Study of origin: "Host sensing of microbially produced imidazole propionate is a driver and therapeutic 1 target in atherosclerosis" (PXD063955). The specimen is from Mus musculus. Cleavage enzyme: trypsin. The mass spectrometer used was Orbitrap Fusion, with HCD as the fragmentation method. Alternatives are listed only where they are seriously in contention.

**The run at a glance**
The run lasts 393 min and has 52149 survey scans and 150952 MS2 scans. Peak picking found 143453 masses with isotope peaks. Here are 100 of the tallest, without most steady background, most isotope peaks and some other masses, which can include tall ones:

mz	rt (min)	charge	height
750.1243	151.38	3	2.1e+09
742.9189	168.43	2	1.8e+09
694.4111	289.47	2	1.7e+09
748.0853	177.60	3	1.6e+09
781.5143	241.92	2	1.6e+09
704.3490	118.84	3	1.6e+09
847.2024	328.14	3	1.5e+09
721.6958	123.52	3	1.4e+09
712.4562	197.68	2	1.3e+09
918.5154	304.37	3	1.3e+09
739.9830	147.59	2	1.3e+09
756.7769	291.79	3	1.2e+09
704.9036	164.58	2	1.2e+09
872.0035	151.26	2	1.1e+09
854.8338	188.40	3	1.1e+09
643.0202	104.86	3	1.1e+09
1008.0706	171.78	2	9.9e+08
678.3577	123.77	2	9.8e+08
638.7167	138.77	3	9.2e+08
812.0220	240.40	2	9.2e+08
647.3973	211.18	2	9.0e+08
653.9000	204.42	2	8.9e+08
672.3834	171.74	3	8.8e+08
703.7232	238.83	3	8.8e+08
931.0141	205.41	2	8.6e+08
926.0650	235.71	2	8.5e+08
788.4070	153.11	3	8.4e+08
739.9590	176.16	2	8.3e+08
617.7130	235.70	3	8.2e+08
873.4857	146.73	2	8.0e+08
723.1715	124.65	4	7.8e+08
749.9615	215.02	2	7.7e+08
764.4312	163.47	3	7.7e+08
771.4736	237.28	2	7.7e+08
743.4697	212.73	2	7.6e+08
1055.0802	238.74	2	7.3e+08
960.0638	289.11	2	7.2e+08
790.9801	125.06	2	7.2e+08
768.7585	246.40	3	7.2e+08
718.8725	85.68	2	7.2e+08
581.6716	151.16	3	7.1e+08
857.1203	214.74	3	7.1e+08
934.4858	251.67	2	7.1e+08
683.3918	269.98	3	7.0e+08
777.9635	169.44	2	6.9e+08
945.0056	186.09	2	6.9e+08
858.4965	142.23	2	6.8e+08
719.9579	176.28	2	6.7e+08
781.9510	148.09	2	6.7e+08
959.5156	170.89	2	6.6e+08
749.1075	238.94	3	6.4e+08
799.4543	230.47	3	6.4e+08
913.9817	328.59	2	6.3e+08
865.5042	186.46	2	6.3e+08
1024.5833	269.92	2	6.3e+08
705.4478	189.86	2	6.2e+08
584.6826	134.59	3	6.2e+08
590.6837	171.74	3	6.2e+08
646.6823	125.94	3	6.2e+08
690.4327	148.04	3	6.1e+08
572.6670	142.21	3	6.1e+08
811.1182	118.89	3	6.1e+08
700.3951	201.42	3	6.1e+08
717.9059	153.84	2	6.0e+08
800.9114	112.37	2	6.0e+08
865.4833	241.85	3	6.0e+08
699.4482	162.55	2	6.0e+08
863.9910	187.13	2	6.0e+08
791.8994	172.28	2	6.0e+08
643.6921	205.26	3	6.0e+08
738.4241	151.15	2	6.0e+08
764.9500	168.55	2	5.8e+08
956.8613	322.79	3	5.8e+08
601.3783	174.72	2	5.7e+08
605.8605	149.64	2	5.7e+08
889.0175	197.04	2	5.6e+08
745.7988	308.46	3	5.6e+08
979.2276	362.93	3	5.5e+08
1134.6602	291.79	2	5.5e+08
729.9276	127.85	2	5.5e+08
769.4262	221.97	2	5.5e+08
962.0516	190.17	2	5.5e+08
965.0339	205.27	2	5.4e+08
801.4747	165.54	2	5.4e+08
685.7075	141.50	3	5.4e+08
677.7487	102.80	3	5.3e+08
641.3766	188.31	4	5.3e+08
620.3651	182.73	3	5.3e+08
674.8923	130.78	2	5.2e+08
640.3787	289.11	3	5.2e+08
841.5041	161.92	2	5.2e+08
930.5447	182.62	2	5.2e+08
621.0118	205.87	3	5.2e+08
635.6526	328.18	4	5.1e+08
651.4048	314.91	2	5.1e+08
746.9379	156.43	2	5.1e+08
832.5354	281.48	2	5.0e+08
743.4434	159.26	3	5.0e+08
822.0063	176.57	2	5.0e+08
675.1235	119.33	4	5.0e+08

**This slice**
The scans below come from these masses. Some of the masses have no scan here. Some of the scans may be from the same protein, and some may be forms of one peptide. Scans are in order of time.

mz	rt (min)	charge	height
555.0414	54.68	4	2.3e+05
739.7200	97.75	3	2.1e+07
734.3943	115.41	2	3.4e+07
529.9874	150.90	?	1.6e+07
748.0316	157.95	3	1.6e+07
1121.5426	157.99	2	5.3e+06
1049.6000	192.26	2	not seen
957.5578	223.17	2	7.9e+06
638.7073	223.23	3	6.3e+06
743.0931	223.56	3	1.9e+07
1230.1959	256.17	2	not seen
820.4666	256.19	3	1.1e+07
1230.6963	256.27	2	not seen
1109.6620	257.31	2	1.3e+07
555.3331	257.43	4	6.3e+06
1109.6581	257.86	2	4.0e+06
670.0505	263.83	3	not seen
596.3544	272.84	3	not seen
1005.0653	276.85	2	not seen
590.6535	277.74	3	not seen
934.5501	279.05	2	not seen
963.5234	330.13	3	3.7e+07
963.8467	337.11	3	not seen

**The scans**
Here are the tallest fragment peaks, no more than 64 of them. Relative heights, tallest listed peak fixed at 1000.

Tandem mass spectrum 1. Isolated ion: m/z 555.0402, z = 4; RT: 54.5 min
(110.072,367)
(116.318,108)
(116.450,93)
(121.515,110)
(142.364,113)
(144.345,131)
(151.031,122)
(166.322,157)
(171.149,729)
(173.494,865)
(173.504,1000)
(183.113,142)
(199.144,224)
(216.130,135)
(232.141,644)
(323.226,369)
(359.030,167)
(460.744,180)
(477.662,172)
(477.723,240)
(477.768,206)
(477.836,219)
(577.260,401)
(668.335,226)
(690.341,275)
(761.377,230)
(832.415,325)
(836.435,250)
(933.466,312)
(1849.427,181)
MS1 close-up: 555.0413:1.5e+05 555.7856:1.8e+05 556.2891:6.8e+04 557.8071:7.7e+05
Suggested sequence: (tmtpro)-VVQVSAGDSHTAALTEDGR
Estimated probability: 90%
Next best: nothing close
Protein: Regulator of chromosome condensation (Rcc1, Q8VE37)
Fragment matches:
- 232.14: y2
- 577.26: y5
- 110.07: imm(H)
- 832.42: y8
- 933.47: y9
- 690.34: y6
- 761.38: y7

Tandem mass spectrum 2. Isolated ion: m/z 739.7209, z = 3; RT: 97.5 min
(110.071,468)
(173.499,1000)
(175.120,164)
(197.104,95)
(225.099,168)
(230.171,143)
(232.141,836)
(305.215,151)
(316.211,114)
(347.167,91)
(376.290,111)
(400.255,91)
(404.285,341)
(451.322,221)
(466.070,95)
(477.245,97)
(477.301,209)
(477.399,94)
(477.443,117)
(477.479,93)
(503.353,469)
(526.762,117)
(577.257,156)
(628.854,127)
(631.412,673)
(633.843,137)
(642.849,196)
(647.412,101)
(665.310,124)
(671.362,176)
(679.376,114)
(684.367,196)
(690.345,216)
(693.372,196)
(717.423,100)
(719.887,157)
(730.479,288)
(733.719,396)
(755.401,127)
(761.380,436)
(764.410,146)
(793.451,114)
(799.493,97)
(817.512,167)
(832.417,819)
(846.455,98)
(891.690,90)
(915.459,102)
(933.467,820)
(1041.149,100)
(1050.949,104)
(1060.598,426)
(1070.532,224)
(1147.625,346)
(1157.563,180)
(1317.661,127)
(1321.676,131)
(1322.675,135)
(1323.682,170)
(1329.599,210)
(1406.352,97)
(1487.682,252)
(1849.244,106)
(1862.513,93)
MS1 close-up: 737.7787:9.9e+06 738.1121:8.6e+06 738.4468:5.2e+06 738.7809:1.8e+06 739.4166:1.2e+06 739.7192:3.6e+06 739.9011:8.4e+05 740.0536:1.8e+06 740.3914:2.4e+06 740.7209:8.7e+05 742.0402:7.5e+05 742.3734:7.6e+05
The same neutral mass as scan 1, in a different charge state, but 43 min later. The peaks in common include that scan's y2, y5, y6, y7, y8 and y9.
Suggested sequence: (tmtpro)-VVQVSAGDSHTAALTEDGR
Estimated probability: 99%
Next best: nothing close
Protein: Regulator of chromosome condensation (Rcc1, Q8VE37)
Fragment matches:
- 232.14: y2
- 933.47: y9
- 832.42: y8
- 631.41: b3
- 503.35: b2
- 110.07: imm(H)
- 761.38: y7
- 1060.60: b8
- 733.72: precursor-H2O+++
- 1147.63: b9
- 404.29: b1
- 730.48: b4
- 1487.68: y15
- 1070.53: y10
- 690.35: y6
- 1329.60: y13
- 642.85: b10++
- 684.37: b11-H2O++
- 693.37: b11++
- 1157.56: y11
- 225.10: int SH
- 817.51: b5
- 175.12: y1
- 719.89: b12-H2O++
- 577.26: y5
- 305.22: whole tag
- 764.41: b13++
- 633.84: b10-H2O++
- 755.40: b13-H2O++
- 665.31: y13++
- 526.76: y10-H2O++
- 376.29: a1
- 915.46: y9-H2O
- 197.10: int SH-CO
- 347.17: y3

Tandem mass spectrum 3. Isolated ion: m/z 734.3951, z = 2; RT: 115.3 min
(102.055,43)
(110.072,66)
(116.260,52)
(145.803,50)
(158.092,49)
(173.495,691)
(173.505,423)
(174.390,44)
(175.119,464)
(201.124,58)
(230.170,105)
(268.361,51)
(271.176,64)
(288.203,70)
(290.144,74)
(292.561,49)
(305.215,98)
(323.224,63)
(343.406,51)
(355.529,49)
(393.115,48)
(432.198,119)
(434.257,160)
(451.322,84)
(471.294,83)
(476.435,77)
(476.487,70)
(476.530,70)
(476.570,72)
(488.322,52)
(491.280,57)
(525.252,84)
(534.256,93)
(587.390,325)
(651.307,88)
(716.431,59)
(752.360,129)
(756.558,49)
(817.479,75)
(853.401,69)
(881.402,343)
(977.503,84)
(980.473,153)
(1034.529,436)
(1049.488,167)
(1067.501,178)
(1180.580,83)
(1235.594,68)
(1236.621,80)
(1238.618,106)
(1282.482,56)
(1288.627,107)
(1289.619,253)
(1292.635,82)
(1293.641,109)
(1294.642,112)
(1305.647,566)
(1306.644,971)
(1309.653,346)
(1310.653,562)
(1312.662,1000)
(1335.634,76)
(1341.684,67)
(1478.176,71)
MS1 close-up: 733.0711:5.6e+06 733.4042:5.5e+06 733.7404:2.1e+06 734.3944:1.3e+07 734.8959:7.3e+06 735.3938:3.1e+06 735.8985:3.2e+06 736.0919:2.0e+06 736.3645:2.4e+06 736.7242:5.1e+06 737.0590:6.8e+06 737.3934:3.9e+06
Suggested sequence: (tmtpro)-EGC(cam)TEVSLLR
Estimated probability: 99%
Next best: nothing close
Protein: Heterogeneous nuclear ribonucleoprotein U-like protein 2 (Hnrnpul2, Q00PI9)
Fragment matches:
- 175.12: y1
- 1034.53: y9
- 881.40: b5
- 587.39: y5
- 1067.50: b7
- 1049.49: b7-H2O
- 434.26: b1
- 980.47: b6
- 752.36: b4
- 305.22: whole tag
- 651.31: b3
- 977.50: y8
- 1180.58: b8
- 471.29: y4-NH3
- 817.48: y7
- 288.20: y2
- 853.40: a5
- 271.18: y2-NH3
- 716.43: y6
- 491.28: b2
- 488.32: y4
- 158.09: y1-NH3
- 102.06: imm(E)

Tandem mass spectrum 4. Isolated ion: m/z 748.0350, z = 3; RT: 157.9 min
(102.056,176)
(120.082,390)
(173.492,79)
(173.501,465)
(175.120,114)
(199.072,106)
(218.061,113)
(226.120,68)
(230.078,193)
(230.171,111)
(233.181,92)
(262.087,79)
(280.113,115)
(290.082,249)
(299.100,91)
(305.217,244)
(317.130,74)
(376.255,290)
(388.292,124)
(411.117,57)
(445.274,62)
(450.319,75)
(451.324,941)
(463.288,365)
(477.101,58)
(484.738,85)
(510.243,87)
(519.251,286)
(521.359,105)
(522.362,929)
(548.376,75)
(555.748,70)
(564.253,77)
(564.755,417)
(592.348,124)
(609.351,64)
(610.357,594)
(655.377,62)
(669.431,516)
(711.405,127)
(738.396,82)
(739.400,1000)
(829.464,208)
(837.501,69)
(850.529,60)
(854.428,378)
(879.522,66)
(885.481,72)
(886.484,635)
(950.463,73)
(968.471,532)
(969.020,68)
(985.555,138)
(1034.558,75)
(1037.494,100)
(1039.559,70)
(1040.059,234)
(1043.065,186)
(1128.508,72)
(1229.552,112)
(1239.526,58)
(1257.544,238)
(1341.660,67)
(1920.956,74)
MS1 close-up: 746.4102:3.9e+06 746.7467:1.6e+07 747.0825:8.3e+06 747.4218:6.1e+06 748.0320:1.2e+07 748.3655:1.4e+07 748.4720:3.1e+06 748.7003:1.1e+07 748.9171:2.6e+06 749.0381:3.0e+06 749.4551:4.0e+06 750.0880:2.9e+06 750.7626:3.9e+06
Suggested sequence: (tmtpro)-ASFEN(deam)NC(cam)EVGC(cam)FAK(tmtpro)
Estimated probability: 98%
Next best: nothing close
Protein: Eukaryotic translation initiation factor 6 (Eif6, O55135)
Fragment matches:
- 739.40: b4
- 451.32: y1
- 522.36: y2
- 886.48: y5
- 610.36: b3
- 968.47: b6
- 669.43: y3
- 120.08: imm(F)
- 854.43: b5
- 463.29: b2
- 376.26: b1
- 290.08: int C(cam)E
- 305.22: whole tag
- 1257.54: b8
- 829.46: y4
- 230.08: int N(deam)N
- 102.06: imm(E)
- 985.56: y6
- 711.41: a4
- 592.35: b3-H2O
- 218.06: int GC(cam)
- 1229.55: a8
- 262.09: int C(cam)E-CO
- 317.13: int VGC(cam)
- 950.46: b6-H2O
- 1128.51: b7
- 445.27: b2-H2O
- 1239.53: b8-H2O

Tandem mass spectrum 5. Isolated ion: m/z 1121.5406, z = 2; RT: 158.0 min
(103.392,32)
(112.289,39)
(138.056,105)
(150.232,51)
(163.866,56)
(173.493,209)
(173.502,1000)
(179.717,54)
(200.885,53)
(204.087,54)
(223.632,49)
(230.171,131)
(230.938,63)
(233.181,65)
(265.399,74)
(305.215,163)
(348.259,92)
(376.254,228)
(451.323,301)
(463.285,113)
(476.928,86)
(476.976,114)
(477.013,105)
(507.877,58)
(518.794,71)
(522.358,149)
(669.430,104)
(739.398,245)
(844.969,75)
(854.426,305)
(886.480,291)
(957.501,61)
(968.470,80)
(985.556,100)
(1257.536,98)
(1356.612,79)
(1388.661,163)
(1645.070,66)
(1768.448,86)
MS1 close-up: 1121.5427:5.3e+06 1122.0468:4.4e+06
Same neutral mass as scan 4, at another charge and at about the same time. Recurring here: scan 4's b5, b6, b8, y1, y2, y3, y5 and y6.
Suggested sequence: (tmtpro)-ASFEN(deam)NC(cam)EVGC(cam)FAK(tmtpro)
Estimated probability: 99%
Next best: nothing close
Protein: Eukaryotic translation initiation factor 6 (Eif6, O55135)
Fragment matches:
- 854.43: b5
- 451.32: y1
- 886.48: y5
- 739.40: b4
- 376.25: b1
- 305.22: whole tag
- 1388.66: y9
- 522.36: y2
- 463.29: b2
- 669.43: y3
- 985.56: y6
- 1257.54: b8
- 348.26: a1
- 968.47: b6
- 1356.61: b9

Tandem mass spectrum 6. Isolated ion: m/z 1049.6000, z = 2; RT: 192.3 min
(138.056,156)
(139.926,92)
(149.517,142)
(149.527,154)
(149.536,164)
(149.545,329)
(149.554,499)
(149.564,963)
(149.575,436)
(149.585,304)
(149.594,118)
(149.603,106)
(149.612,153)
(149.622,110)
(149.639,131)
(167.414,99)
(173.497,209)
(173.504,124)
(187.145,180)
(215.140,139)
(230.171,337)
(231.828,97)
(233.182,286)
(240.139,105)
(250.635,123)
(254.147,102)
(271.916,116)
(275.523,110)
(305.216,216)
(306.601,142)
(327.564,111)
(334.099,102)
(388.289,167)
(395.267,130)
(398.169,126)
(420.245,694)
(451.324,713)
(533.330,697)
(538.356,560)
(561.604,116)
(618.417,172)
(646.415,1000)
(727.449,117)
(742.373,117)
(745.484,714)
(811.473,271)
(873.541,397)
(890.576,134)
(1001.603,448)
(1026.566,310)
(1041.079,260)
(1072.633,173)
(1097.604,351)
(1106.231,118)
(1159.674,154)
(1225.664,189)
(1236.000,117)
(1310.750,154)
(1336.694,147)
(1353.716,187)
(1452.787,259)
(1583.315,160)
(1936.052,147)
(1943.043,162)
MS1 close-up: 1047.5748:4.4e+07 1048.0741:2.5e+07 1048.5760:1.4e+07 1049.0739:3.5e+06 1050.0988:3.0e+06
Suggested sequence: (tmtpro)-DLLVQQASQC(cam)LSK(tmtpro)
Estimated probability: 99%
Next best: nothing close
Protein: Heterogeneous nuclear ribonucleoprotein U-like protein 2 (Hnrnpul2, Q00PI9)
Fragment matches:
- 646.42: b3
- 745.48: b4
- 451.32: y1
- 533.33: b2
- 420.25: b1
- 538.36: y2
- 1001.60: b6
- 873.54: b5
- 1097.60: y7
- 1026.57: y6
- 811.47: y4
- 1452.79: y10
- 305.22: whole tag
- 1225.66: y8
- 1353.72: y9
- 1072.63: b7
- 618.42: a3
- 1159.67: b8
- 1336.69: y9-NH3

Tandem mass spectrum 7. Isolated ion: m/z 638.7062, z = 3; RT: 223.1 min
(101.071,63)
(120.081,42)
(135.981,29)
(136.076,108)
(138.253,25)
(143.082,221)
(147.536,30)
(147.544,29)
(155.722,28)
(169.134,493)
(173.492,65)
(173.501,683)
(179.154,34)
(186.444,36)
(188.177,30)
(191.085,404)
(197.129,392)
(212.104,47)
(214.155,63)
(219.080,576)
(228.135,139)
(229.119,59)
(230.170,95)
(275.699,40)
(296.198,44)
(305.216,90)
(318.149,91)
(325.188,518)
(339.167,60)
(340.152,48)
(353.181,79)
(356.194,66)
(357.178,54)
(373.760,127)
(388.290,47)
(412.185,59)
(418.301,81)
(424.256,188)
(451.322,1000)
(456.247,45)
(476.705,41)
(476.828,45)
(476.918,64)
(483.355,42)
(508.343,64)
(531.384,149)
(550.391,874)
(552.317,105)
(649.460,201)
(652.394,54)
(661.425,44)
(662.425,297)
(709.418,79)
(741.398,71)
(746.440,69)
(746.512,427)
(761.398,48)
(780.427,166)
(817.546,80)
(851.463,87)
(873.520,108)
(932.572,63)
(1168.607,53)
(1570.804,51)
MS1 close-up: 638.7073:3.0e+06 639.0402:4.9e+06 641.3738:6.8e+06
Suggested sequence: SMVPVQVQLDAPVVK(tmtpro)
Estimated probability: 99%
Next best: nothing close
Protein: Regulator of chromosome condensation (Rcc1, Q8VE37)
Fragment matches:
- 451.32: y1
- 550.39: y2
- 219.08: b2
- 325.19: int PVQ
- 169.13: int VP-CO
- 746.51: y4
- 191.09: a2
- 197.13: int VP
- 649.46: y3
- 424.26: int VPVQ
- 228.14: int VQ
- 373.76: y4++
- 552.32: int PVQVQ
- 318.15: b3
- 305.22: whole tag
- 817.55: y5
- 741.40: b7
- 356.19: int QVQ
- 932.57: y6
- 101.07: imm(Q)
- 229.12: int LD
- 357.18: int QLD
- 1168.61: b11
- 456.25: int VQLD
- 296.20: int VPV
- 275.70: y2++

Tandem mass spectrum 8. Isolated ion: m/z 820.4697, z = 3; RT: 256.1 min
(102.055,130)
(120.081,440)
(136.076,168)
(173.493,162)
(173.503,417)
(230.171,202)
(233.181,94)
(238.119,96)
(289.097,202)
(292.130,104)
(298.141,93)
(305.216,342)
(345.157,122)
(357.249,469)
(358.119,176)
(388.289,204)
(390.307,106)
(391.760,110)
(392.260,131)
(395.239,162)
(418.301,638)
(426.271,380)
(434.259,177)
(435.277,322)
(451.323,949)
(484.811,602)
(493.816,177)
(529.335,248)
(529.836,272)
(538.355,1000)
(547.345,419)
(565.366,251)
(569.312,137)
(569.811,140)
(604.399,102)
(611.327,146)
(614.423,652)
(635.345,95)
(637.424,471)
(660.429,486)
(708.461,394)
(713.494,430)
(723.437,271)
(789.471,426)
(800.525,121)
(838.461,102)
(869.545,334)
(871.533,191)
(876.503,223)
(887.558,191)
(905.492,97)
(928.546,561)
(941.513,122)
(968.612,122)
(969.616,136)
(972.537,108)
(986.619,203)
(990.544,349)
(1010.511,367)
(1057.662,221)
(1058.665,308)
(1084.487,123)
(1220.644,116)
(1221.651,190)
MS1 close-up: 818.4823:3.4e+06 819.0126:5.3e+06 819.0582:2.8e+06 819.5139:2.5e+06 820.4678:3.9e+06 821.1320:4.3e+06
Suggested sequence: (tmtpro)-LPVVSSVAC(cam)GASVGYAVSK(tmtpro)
Estimated probability: 99%
Next best: nothing close
Protein: Regulator of chromosome condensation (Rcc1, Q8VE37)
Fragment matches:
- 538.36: y2
- 451.32: y1
- 614.42: b3
- 418.30: b1
- 928.55: y6
- 637.42: y3
- 713.49: b4
- 708.46: y4
- 305.22: whole tag
- 869.55: b6-H2O
- 1057.66: b8
- 986.62: b7
- 289.10: int AC(cam)G
- 887.56: b6
- 871.53: y5
- 136.08: imm(Y)
- 969.62: b7-H2O iso1
- 968.61: b7-H2O
- 800.53: b5
- 390.31: a1
- 292.13: int GYA
Likely also present: (tmtpro)-ELLESNFTLVGDDGTNK(tmtpro), 3+, precursor 820.78. Ions: b2 547.35, y2 565.37, b3 660.43, y4 723.44, b4 789.47, y5 838.46, b5 876.50, b6 990.54, y7 1010.51

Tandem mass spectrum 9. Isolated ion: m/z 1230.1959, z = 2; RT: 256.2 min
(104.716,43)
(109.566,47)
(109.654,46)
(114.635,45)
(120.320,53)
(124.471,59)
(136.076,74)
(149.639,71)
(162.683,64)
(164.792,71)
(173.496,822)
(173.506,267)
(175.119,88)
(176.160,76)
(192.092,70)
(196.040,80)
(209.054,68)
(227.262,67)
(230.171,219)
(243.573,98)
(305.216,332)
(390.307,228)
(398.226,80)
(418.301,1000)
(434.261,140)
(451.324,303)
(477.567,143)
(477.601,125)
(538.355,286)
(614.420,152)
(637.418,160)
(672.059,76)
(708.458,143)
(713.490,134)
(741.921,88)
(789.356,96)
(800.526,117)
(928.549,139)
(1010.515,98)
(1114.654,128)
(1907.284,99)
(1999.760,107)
Same neutral mass as scan 8, in a different charge state and at about the same time. Shared peaks include scan 8's b3, b4, b5, y1, y2, y3, y4 and y6.
Suggested sequence: (tmtpro)-LPVVSSVAC(cam)GASVGYAVSK(tmtpro)
Estimated probability: 99%
Next best: nothing close
Protein: Regulator of chromosome condensation (Rcc1, Q8VE37)
Fragment matches:
- 418.30: b1
- 305.22: whole tag
- 451.32: y1
- 538.36: y2
- 390.31: a1
- 637.42: y3
- 614.42: b3
- 708.46: y4
- 928.55: y6
- 713.49: b4
- 1114.65: y8
- 800.53: b5
- 136.08: imm(Y)

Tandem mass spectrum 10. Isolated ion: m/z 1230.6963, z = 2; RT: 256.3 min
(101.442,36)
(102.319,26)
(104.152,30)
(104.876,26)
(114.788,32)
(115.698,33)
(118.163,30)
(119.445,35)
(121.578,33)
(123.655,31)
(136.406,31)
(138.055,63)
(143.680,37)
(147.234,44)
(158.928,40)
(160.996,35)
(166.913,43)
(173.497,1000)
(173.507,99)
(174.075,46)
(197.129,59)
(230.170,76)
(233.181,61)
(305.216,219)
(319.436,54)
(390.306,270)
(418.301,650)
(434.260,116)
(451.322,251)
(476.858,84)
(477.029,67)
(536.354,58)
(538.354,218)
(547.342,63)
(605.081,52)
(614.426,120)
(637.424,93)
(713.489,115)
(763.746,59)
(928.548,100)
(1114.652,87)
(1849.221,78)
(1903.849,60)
Suggested sequence: (tmtpro)-LPVVSSVAC(cam)GASVGYAVSK(tmtpro) via the M+1 peak
Estimated probability: 90%
Next best: nothing close
Protein: Regulator of chromosome condensation (Rcc1, Q8VE37)
Fragment matches:
- 418.30: b1
- 390.31: a1
- 451.32: y1
- 305.22: whole tag
- 538.35: y2
- 614.43: b3
- 713.49: b4
- 928.55: y6
- 637.42: y3
- 1114.65: y8

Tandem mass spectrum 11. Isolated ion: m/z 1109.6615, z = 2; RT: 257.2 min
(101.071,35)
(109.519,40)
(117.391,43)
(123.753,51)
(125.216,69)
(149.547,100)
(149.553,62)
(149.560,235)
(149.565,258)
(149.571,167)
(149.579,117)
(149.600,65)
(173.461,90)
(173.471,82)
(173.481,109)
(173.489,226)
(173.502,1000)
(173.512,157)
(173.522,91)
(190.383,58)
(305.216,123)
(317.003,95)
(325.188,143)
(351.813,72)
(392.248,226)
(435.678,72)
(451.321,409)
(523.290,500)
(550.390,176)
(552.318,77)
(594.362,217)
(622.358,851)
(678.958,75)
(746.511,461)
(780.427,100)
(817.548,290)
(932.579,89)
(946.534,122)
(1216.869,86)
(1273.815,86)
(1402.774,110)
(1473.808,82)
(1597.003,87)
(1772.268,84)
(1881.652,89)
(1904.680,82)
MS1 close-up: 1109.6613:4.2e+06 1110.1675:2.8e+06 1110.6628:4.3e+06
Against scan 7, the neutral mass is about 304.21 Da heavier. Shared peaks include that scan's y1, y2, y4, y5 and y6. Shifted by that mass: scan 7's b2 to 523.29, b3 to 622.36.
Suggested sequence: (tmtpro)-SMVPVQVQLDAPVVK(tmtpro)
Estimated probability: 99%
Next best: nothing close
Protein: Regulator of chromosome condensation (Rcc1, Q8VE37)
Fragment matches:
- 622.36: b3
- 523.29: b2
- 746.51: y4
- 451.32: y1
- 817.55: y5
- 392.25: b1
- 594.36: a3
- 550.39: y2
- 325.19: int PVQ
- 305.22: whole tag
- 946.53: b6
- 932.58: y6
- 552.32: int PVQVQ
- 101.07: imm(Q)

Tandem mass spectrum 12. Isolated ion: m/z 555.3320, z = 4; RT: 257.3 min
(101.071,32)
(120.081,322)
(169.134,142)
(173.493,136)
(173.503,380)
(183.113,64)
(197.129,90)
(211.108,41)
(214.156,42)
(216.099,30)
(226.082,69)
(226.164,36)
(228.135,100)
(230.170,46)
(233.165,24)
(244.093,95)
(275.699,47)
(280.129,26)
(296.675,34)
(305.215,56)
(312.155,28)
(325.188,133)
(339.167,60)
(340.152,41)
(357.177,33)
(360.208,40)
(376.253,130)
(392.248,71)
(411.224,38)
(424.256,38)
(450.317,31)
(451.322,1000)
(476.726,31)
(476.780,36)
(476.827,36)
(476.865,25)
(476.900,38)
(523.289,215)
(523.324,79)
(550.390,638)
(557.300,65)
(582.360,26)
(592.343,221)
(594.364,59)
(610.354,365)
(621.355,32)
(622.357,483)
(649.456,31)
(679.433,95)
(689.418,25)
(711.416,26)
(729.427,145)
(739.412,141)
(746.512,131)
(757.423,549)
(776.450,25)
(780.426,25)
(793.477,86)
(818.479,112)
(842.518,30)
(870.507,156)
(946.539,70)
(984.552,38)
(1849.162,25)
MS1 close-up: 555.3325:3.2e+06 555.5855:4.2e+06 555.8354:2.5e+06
The same neutral mass as scan 11, at another charge and at about the same time. Recurring here: scan 11's b1, b2, b3, b6, y1, y2 and y4.
Suggested sequence: (tmtpro)-SMVPVQVQLDAPVVK(tmtpro)
Estimated probability: 99%
Next best: nothing close
Protein: Regulator of chromosome condensation (Rcc1, Q8VE37)
Fragment matches:
- 451.32: y1
- 550.39: y2
- 622.36: b3
- 523.29: b2
- 325.19: int PVQ
- 746.51: y4
- 818.48: b5
- 392.25: b1
- 946.54: b6
- 594.36: a3
- 305.22: whole tag
- 275.70: y2++
- 424.26: int VPVQ
- 226.16: y1++
- 357.18: int QLD
- 101.07: imm(Q)
- 649.46: y3
Likely also present: (tmtpro)-AFSFLNEVK(tmtpro), 3+, precursor 555.00. Ions: b2 523.32, b3 610.35, y3 679.43, b4 757.42, y4 793.48, b5 870.51, b6 984.55

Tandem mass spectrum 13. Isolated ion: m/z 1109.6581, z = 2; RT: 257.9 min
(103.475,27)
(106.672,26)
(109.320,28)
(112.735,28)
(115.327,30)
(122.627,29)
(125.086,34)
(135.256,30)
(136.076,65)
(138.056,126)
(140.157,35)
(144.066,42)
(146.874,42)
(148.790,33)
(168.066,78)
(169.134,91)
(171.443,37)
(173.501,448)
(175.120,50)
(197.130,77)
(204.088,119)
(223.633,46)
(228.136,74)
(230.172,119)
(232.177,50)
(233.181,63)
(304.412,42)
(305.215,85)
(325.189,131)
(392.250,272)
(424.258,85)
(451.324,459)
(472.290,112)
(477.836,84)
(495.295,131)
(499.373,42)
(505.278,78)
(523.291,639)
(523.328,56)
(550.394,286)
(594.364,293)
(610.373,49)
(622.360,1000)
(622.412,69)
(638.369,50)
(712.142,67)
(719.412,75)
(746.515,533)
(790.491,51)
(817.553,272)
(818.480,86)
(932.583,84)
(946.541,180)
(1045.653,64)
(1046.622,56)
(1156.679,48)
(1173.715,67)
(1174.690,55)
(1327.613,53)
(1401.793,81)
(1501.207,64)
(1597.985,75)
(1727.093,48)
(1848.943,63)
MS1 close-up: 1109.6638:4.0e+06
The same neutral mass as scan 12, in a different charge state. The peaks in common include scan 12's b1, b2, b3, b5, b6, y1, y2 and y4.
Suggested sequence: (tmtpro)-SMVPVQVQLDAPVVK(tmtpro)
Estimated probability: 99%
Next best: nothing close
Protein: Regulator of chromosome condensation (Rcc1, Q8VE37)
Fragment matches:
- 622.36: b3
- 523.29: b2
- 746.52: y4
- 451.32: y1
- 594.36: a3
- 550.39: y2
- 392.25: b1
- 817.55: y5
- 946.54: b6
- 325.19: int PVQ
- 495.30: a2
- 169.13: int VP-CO
- 818.48: b5
- 424.26: int VPVQ
- 305.22: whole tag
- 932.58: y6
- 1401.79: b10
- 505.28: b2-H2O
- 197.13: int VP
- 719.41: b4
- 228.14: int VQ
- 1173.72: y8
- 1045.65: y7
- 790.49: a5

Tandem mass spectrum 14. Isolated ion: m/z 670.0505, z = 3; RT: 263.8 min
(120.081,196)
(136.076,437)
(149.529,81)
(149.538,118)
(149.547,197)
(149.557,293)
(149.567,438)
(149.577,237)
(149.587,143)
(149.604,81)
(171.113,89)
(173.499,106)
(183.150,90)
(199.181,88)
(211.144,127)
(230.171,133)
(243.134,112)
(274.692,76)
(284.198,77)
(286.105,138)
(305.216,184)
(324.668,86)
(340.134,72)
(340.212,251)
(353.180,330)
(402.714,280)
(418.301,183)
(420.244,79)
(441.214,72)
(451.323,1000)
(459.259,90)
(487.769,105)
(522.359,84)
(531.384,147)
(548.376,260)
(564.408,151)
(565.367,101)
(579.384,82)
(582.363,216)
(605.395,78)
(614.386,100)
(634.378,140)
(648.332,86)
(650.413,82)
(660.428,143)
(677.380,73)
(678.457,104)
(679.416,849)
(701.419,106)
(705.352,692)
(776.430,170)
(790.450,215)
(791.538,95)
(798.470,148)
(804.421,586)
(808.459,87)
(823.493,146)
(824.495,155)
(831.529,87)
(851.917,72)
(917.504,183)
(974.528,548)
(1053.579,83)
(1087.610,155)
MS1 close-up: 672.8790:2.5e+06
Suggested sequence: (tmtpro)-DNNGVIGLLEPMK(tmtpro)
Estimated probability: 99%
Next best: nothing close
Protein: Regulator of chromosome condensation (Rcc1, Q8VE37)
Fragment matches:
- 451.32: y1
- 679.42: y3
- 705.35: b4
- 804.42: b5
- 974.53: b7
- 340.21: y3++
- 582.36: y2
- 790.45: y4-H2O
- 305.22: whole tag
- 917.50: b6
- 776.43: a5
- 1087.61: b8
- 243.13: int LE
- 171.11: int IG
- 808.46: y4
- 648.33: b3
- 420.24: b1
- 284.20: int IGL

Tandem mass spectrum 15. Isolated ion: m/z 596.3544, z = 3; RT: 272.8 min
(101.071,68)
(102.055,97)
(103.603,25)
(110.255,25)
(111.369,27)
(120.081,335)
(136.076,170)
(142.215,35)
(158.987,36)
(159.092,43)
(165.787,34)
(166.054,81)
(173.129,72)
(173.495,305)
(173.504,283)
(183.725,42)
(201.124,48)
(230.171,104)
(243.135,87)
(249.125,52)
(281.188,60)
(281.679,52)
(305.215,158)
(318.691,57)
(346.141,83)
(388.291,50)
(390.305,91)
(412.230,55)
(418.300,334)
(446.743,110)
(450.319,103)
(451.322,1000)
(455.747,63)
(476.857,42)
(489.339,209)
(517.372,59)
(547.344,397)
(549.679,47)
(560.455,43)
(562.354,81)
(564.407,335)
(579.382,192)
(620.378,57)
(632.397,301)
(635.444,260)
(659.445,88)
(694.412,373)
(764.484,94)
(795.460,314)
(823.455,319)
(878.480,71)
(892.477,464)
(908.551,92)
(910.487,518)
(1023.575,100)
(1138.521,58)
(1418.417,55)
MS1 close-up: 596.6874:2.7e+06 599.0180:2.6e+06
Suggested sequence: (tmtpro)-LEFESLEALK(tmtpro)
Estimated probability: 99%
Next best: nothing close
Protein: Anoctamin-10 (Ano10, Q8BH79)
Fragment matches:
- 451.32: y1
- 910.49: b5
- 892.48: b5-H2O
- 547.34: b2
- 694.41: b3
- 564.41: y2
- 120.08: imm(F)
- 418.30: b1
- 823.46: b4
- 795.46: a4
- 635.44: y3
- 305.22: whole tag
- 1023.58: b6
- 102.06: imm(E)
- 764.48: y4
- 390.31: a1
- 243.14: int LE
- 173.13: int SL-CO
- 201.12: int SL

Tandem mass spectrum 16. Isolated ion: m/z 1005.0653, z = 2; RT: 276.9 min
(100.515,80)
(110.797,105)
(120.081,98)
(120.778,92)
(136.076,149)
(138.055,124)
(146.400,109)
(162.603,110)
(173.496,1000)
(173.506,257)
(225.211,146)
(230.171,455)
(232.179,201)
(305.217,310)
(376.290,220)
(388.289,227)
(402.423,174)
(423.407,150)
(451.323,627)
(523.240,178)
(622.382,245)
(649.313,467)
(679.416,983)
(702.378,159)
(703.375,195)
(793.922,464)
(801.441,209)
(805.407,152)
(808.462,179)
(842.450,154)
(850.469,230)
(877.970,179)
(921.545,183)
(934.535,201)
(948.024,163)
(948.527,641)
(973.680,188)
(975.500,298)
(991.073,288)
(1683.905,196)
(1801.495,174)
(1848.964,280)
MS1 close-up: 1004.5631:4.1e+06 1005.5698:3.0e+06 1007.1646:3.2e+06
Compared with scan 14, this peptide measures about 0.99 Da heavier. Recurring here: that scan's y1, y3 and y4. Moved by the same mass: that scan's b3 to 649.31, b5 to 805.41, b7 to 975.50.
Suggested sequence: (tmtpro)-DNN(deam)GVIGLLEPMK(tmtpro)
Estimated probability: 90%
Next best: (tmtpro)-DN(deam)NGVIGLLEPMK(tmtpro) (confidence 10%)
Protein: Regulator of chromosome condensation (Rcc1, Q8VE37)
Fragment matches for the first candidate:
- 679.42: y3
- 451.32: y1
- 649.31: b3
- 305.22: whole tag
- 975.50: b7
- 921.55: y5
- 808.46: y4
- 805.41: b5

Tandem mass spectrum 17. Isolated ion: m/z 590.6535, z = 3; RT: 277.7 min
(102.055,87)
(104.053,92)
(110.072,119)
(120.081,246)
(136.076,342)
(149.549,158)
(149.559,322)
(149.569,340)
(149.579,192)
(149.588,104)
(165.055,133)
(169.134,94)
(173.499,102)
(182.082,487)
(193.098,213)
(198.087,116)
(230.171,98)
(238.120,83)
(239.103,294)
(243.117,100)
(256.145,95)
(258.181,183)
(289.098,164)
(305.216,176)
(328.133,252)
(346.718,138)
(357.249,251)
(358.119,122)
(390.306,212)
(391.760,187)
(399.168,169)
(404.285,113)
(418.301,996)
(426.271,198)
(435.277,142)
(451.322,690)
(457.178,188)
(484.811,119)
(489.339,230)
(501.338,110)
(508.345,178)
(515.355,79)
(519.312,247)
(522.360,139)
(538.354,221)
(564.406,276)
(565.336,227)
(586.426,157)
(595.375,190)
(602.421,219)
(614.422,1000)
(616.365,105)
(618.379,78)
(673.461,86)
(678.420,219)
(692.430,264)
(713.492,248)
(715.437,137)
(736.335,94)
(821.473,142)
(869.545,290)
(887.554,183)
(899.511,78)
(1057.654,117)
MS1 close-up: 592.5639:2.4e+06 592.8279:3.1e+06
Relative to scan 9, the neutral mass is about 689.44 Da lighter. Recurring here: that scan's b1, b3 and b4. Shifted by that mass: scan 9's y6 to 239.10 (y2 here).
Suggested sequence: (tmtpro)-LPVVSSVAC(cam)GASVGY
Estimated probability: 99%
Next best: nothing close
Protein: Regulator of chromosome condensation (Rcc1, Q8VE37)
Fragment matches:
- 614.42: b3
- 418.30: b1
- 182.08: y1
- 136.08: imm(Y)
- 239.10: y2
- 869.55: b6-H2O
- 713.49: b4
- 390.31: a1
- 887.55: b6
- 305.22: whole tag
- 289.10: int AC(cam)G
- 586.43: a3
- 1057.65: b8
- 515.36: b2

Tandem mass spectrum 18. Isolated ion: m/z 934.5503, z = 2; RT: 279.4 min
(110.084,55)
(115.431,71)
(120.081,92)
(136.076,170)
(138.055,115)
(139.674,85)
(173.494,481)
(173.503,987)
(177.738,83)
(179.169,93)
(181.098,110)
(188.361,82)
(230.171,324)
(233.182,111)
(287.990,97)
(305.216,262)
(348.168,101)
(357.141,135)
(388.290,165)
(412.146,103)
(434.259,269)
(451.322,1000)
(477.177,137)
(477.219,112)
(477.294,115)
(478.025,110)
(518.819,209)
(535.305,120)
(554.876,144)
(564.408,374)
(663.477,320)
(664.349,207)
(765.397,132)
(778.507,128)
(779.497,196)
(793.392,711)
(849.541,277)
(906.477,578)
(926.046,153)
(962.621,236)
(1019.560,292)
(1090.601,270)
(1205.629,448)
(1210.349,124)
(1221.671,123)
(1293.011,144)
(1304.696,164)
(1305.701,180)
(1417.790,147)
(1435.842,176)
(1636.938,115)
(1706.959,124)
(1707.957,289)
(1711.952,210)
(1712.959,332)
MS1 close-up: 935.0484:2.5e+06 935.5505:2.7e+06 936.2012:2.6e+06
Suggested sequence: (tmtpro)-ETEEILADVLK(tmtpro)
Estimated probability: 99%
Next best: nothing close
Protein: Eukaryotic translation initiation factor 6 (Eif6, O55135)
Fragment matches:
- 451.32: y1
- 793.39: b4
- 906.48: b5
- 1205.63: b8
- 564.41: y2
- 663.48: y3
- 1019.56: b6
- 849.54: y5
- 1090.60: b7
- 434.26: b1
- 305.22: whole tag
- 962.62: y6
- 664.35: b3
- 1305.70: b9 iso1
- 1304.70: b9
- 926.05: precursor-NH3++
- 1417.79: b10
- 765.40: a4
- 778.51: y4
- 535.31: b2

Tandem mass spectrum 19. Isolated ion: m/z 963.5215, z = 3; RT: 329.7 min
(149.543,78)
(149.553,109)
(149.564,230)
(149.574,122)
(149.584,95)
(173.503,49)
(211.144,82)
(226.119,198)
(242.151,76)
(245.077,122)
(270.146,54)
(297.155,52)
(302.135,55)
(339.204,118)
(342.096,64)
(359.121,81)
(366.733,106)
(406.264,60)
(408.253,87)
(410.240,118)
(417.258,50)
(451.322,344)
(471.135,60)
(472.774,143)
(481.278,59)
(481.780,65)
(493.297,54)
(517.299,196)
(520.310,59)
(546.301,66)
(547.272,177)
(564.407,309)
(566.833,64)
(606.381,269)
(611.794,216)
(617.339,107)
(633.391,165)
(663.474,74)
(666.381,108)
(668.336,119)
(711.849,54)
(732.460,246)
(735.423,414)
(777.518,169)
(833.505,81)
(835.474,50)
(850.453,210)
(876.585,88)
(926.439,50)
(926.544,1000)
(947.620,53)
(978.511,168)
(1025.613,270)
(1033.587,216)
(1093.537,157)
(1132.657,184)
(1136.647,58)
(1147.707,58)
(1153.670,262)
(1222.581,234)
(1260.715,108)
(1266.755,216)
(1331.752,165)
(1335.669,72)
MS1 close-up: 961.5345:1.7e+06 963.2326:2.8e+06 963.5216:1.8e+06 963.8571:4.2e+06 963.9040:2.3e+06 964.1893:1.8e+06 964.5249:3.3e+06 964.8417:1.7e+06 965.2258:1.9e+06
Suggested sequence: (tmtpro)-TSIEDQDELSSLLQVPLVAGTVNR
Estimated probability: 99%
Next best: nothing close
Protein: Eukaryotic translation initiation factor 6 (Eif6, O55135)
Fragment matches:
- 926.54: y9
- 735.42: b4
- 1025.61: y10
- 606.38: b3
- 1153.67: y11
- 1222.58: b8
- 1266.76: y12
- 850.45: b5
- 978.51: b6
- 1093.54: b7
- 617.34: y6
- 359.12: int DQD
- 1335.67: b9
- 546.30: y5
- 406.26: b1
- 1136.65: y11-NH3
- 493.30: b2
Likely also present: (tmtpro)-NTLVTEAVQAPQLAAEAVNVIK(tmtpro), 3+, precursor 963.23. Ions: y1 451.32, b2 520.31, y2 564.41, b3 633.39, y3 663.47, b4 732.46, y4 777.52, b5 833.51, y5 876.59, y6 947.62, b7 1033.59, b8 1132.66, y8 1147.71, b9 1260.72, b10 1331.75

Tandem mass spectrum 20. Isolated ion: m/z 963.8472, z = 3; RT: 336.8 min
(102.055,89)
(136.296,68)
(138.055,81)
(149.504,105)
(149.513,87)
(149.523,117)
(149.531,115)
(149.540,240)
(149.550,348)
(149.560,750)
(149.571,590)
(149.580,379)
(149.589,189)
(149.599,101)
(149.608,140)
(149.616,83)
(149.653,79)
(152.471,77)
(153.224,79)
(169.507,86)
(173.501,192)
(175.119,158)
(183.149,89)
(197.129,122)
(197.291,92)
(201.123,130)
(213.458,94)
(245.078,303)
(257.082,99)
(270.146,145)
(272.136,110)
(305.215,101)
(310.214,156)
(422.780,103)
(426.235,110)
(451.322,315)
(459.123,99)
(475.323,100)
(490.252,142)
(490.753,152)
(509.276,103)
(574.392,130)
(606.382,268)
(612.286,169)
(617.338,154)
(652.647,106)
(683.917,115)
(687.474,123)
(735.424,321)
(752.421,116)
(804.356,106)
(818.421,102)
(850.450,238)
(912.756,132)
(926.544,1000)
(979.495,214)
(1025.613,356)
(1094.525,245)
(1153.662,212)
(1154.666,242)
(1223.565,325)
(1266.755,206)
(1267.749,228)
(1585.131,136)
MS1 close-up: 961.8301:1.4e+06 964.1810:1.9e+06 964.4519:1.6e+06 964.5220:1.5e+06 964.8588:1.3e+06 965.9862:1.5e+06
Compared with scan 19, this peptide measures about 0.98 Da heavier. The peaks in common include that scan's b3, b4, b5, y6, y9, y10, y11 and y12. Shifted by that mass: scan 19's b6 to 979.50, b7 to 1094.53, b8 to 1223.57.
Suggested sequence: (tmtpro)-TSIEDQ(deam)DELSSLLQVPLVAGTVNR
Estimated probability: 99%
Next best: nothing close
Protein: Eukaryotic translation initiation factor 6 (Eif6, O55135)
Fragment matches:
- 926.54: y9
- 1025.61: y10
- 1223.57: b8
- 735.42: b4
- 606.38: b3
- 1094.53: b7
- 1154.67: y11 iso1
- 850.45: b5
- 1267.75: y12 iso1
- 979.50: b6
- 1153.66: y11
- 1266.76: y12
- 175.12: y1
- 310.21: int VPL
- 617.34: y6
- 272.14: y2-NH3
- 305.22: whole tag
- 102.06: imm(E)

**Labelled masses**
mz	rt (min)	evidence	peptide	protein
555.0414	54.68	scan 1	(tmtpro)-VVQVSAGDSHTAALTEDGR	Rcc1
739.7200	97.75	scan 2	(tmtpro)-VVQVSAGDSHTAALTEDGR	Rcc1
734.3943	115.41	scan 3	(tmtpro)-EGC(cam)TEVSLLR	Hnrnpul2
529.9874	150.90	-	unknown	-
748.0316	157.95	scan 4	(tmtpro)-ASFEN(deam)NC(cam)EVGC(cam)FAK(tmtpro)	Eif6
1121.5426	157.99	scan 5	(tmtpro)-ASFEN(deam)NC(cam)EVGC(cam)FAK(tmtpro)	Eif6
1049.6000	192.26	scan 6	(tmtpro)-DLLVQQASQC(cam)LSK(tmtpro)	Hnrnpul2
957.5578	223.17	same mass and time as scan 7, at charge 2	SMVPVQVQLDAPVVK(tmtpro)	Rcc1
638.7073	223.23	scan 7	SMVPVQVQLDAPVVK(tmtpro)	Rcc1
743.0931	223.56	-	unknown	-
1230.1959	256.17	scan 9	(tmtpro)-LPVVSSVAC(cam)GASVGYAVSK(tmtpro)	Rcc1
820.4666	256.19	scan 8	(tmtpro)-LPVVSSVAC(cam)GASVGYAVSK(tmtpro)	Rcc1
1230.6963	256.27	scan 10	(tmtpro)-LPVVSSVAC(cam)GASVGYAVSK(tmtpro) via the M+1 peak	Rcc1
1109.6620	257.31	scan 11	(tmtpro)-SMVPVQVQLDAPVVK(tmtpro)	Rcc1
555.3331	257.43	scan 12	(tmtpro)-SMVPVQVQLDAPVVK(tmtpro)	Rcc1
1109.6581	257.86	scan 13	(tmtpro)-SMVPVQVQLDAPVVK(tmtpro)	Rcc1
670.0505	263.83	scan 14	(tmtpro)-DNNGVIGLLEPMK(tmtpro)	Rcc1
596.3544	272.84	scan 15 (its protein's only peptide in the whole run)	(tmtpro)-LEFESLEALK(tmtpro)	Ano10 (rests on one peptide)
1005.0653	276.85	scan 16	(tmtpro)-DNN(deam)GVIGLLEPMK(tmtpro) (site uncertain)	Rcc1
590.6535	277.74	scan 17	(tmtpro)-LPVVSSVAC(cam)GASVGY	Rcc1
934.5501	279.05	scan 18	(tmtpro)-ETEEILADVLK(tmtpro)	Eif6
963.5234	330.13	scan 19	(tmtpro)-TSIEDQDELSSLLQVPLVAGTVNR	Eif6
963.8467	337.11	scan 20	(tmtpro)-TSIEDQ(deam)DELSSLLQVPLVAGTVNR	Eif6

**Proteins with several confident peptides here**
- Scans 1, 2, 7, 8, 9, 10, 11, 12, 13, 14, 16 and 17: 5 peptides of Regulator of chromosome condensation (Rcc1, Q8VE37). These scans cover residues 121-139, 148-160, 162-176 and 344-362 of its 421 residues.
- Scans 3 and 6: 2 peptides of Heterogeneous nuclear ribonucleoprotein U-like protein 2 (Hnrnpul2, Q00PI9). These scans cover residues 304-313 and 507-519 of its 745 residues.
- Scans 4, 5, 18, 19 and 20: 3 peptides of Eukaryotic translation initiation factor 6 (Eif6, O55135). These scans cover residues 5-18, 124-134 and 165-188 of its 245 residues.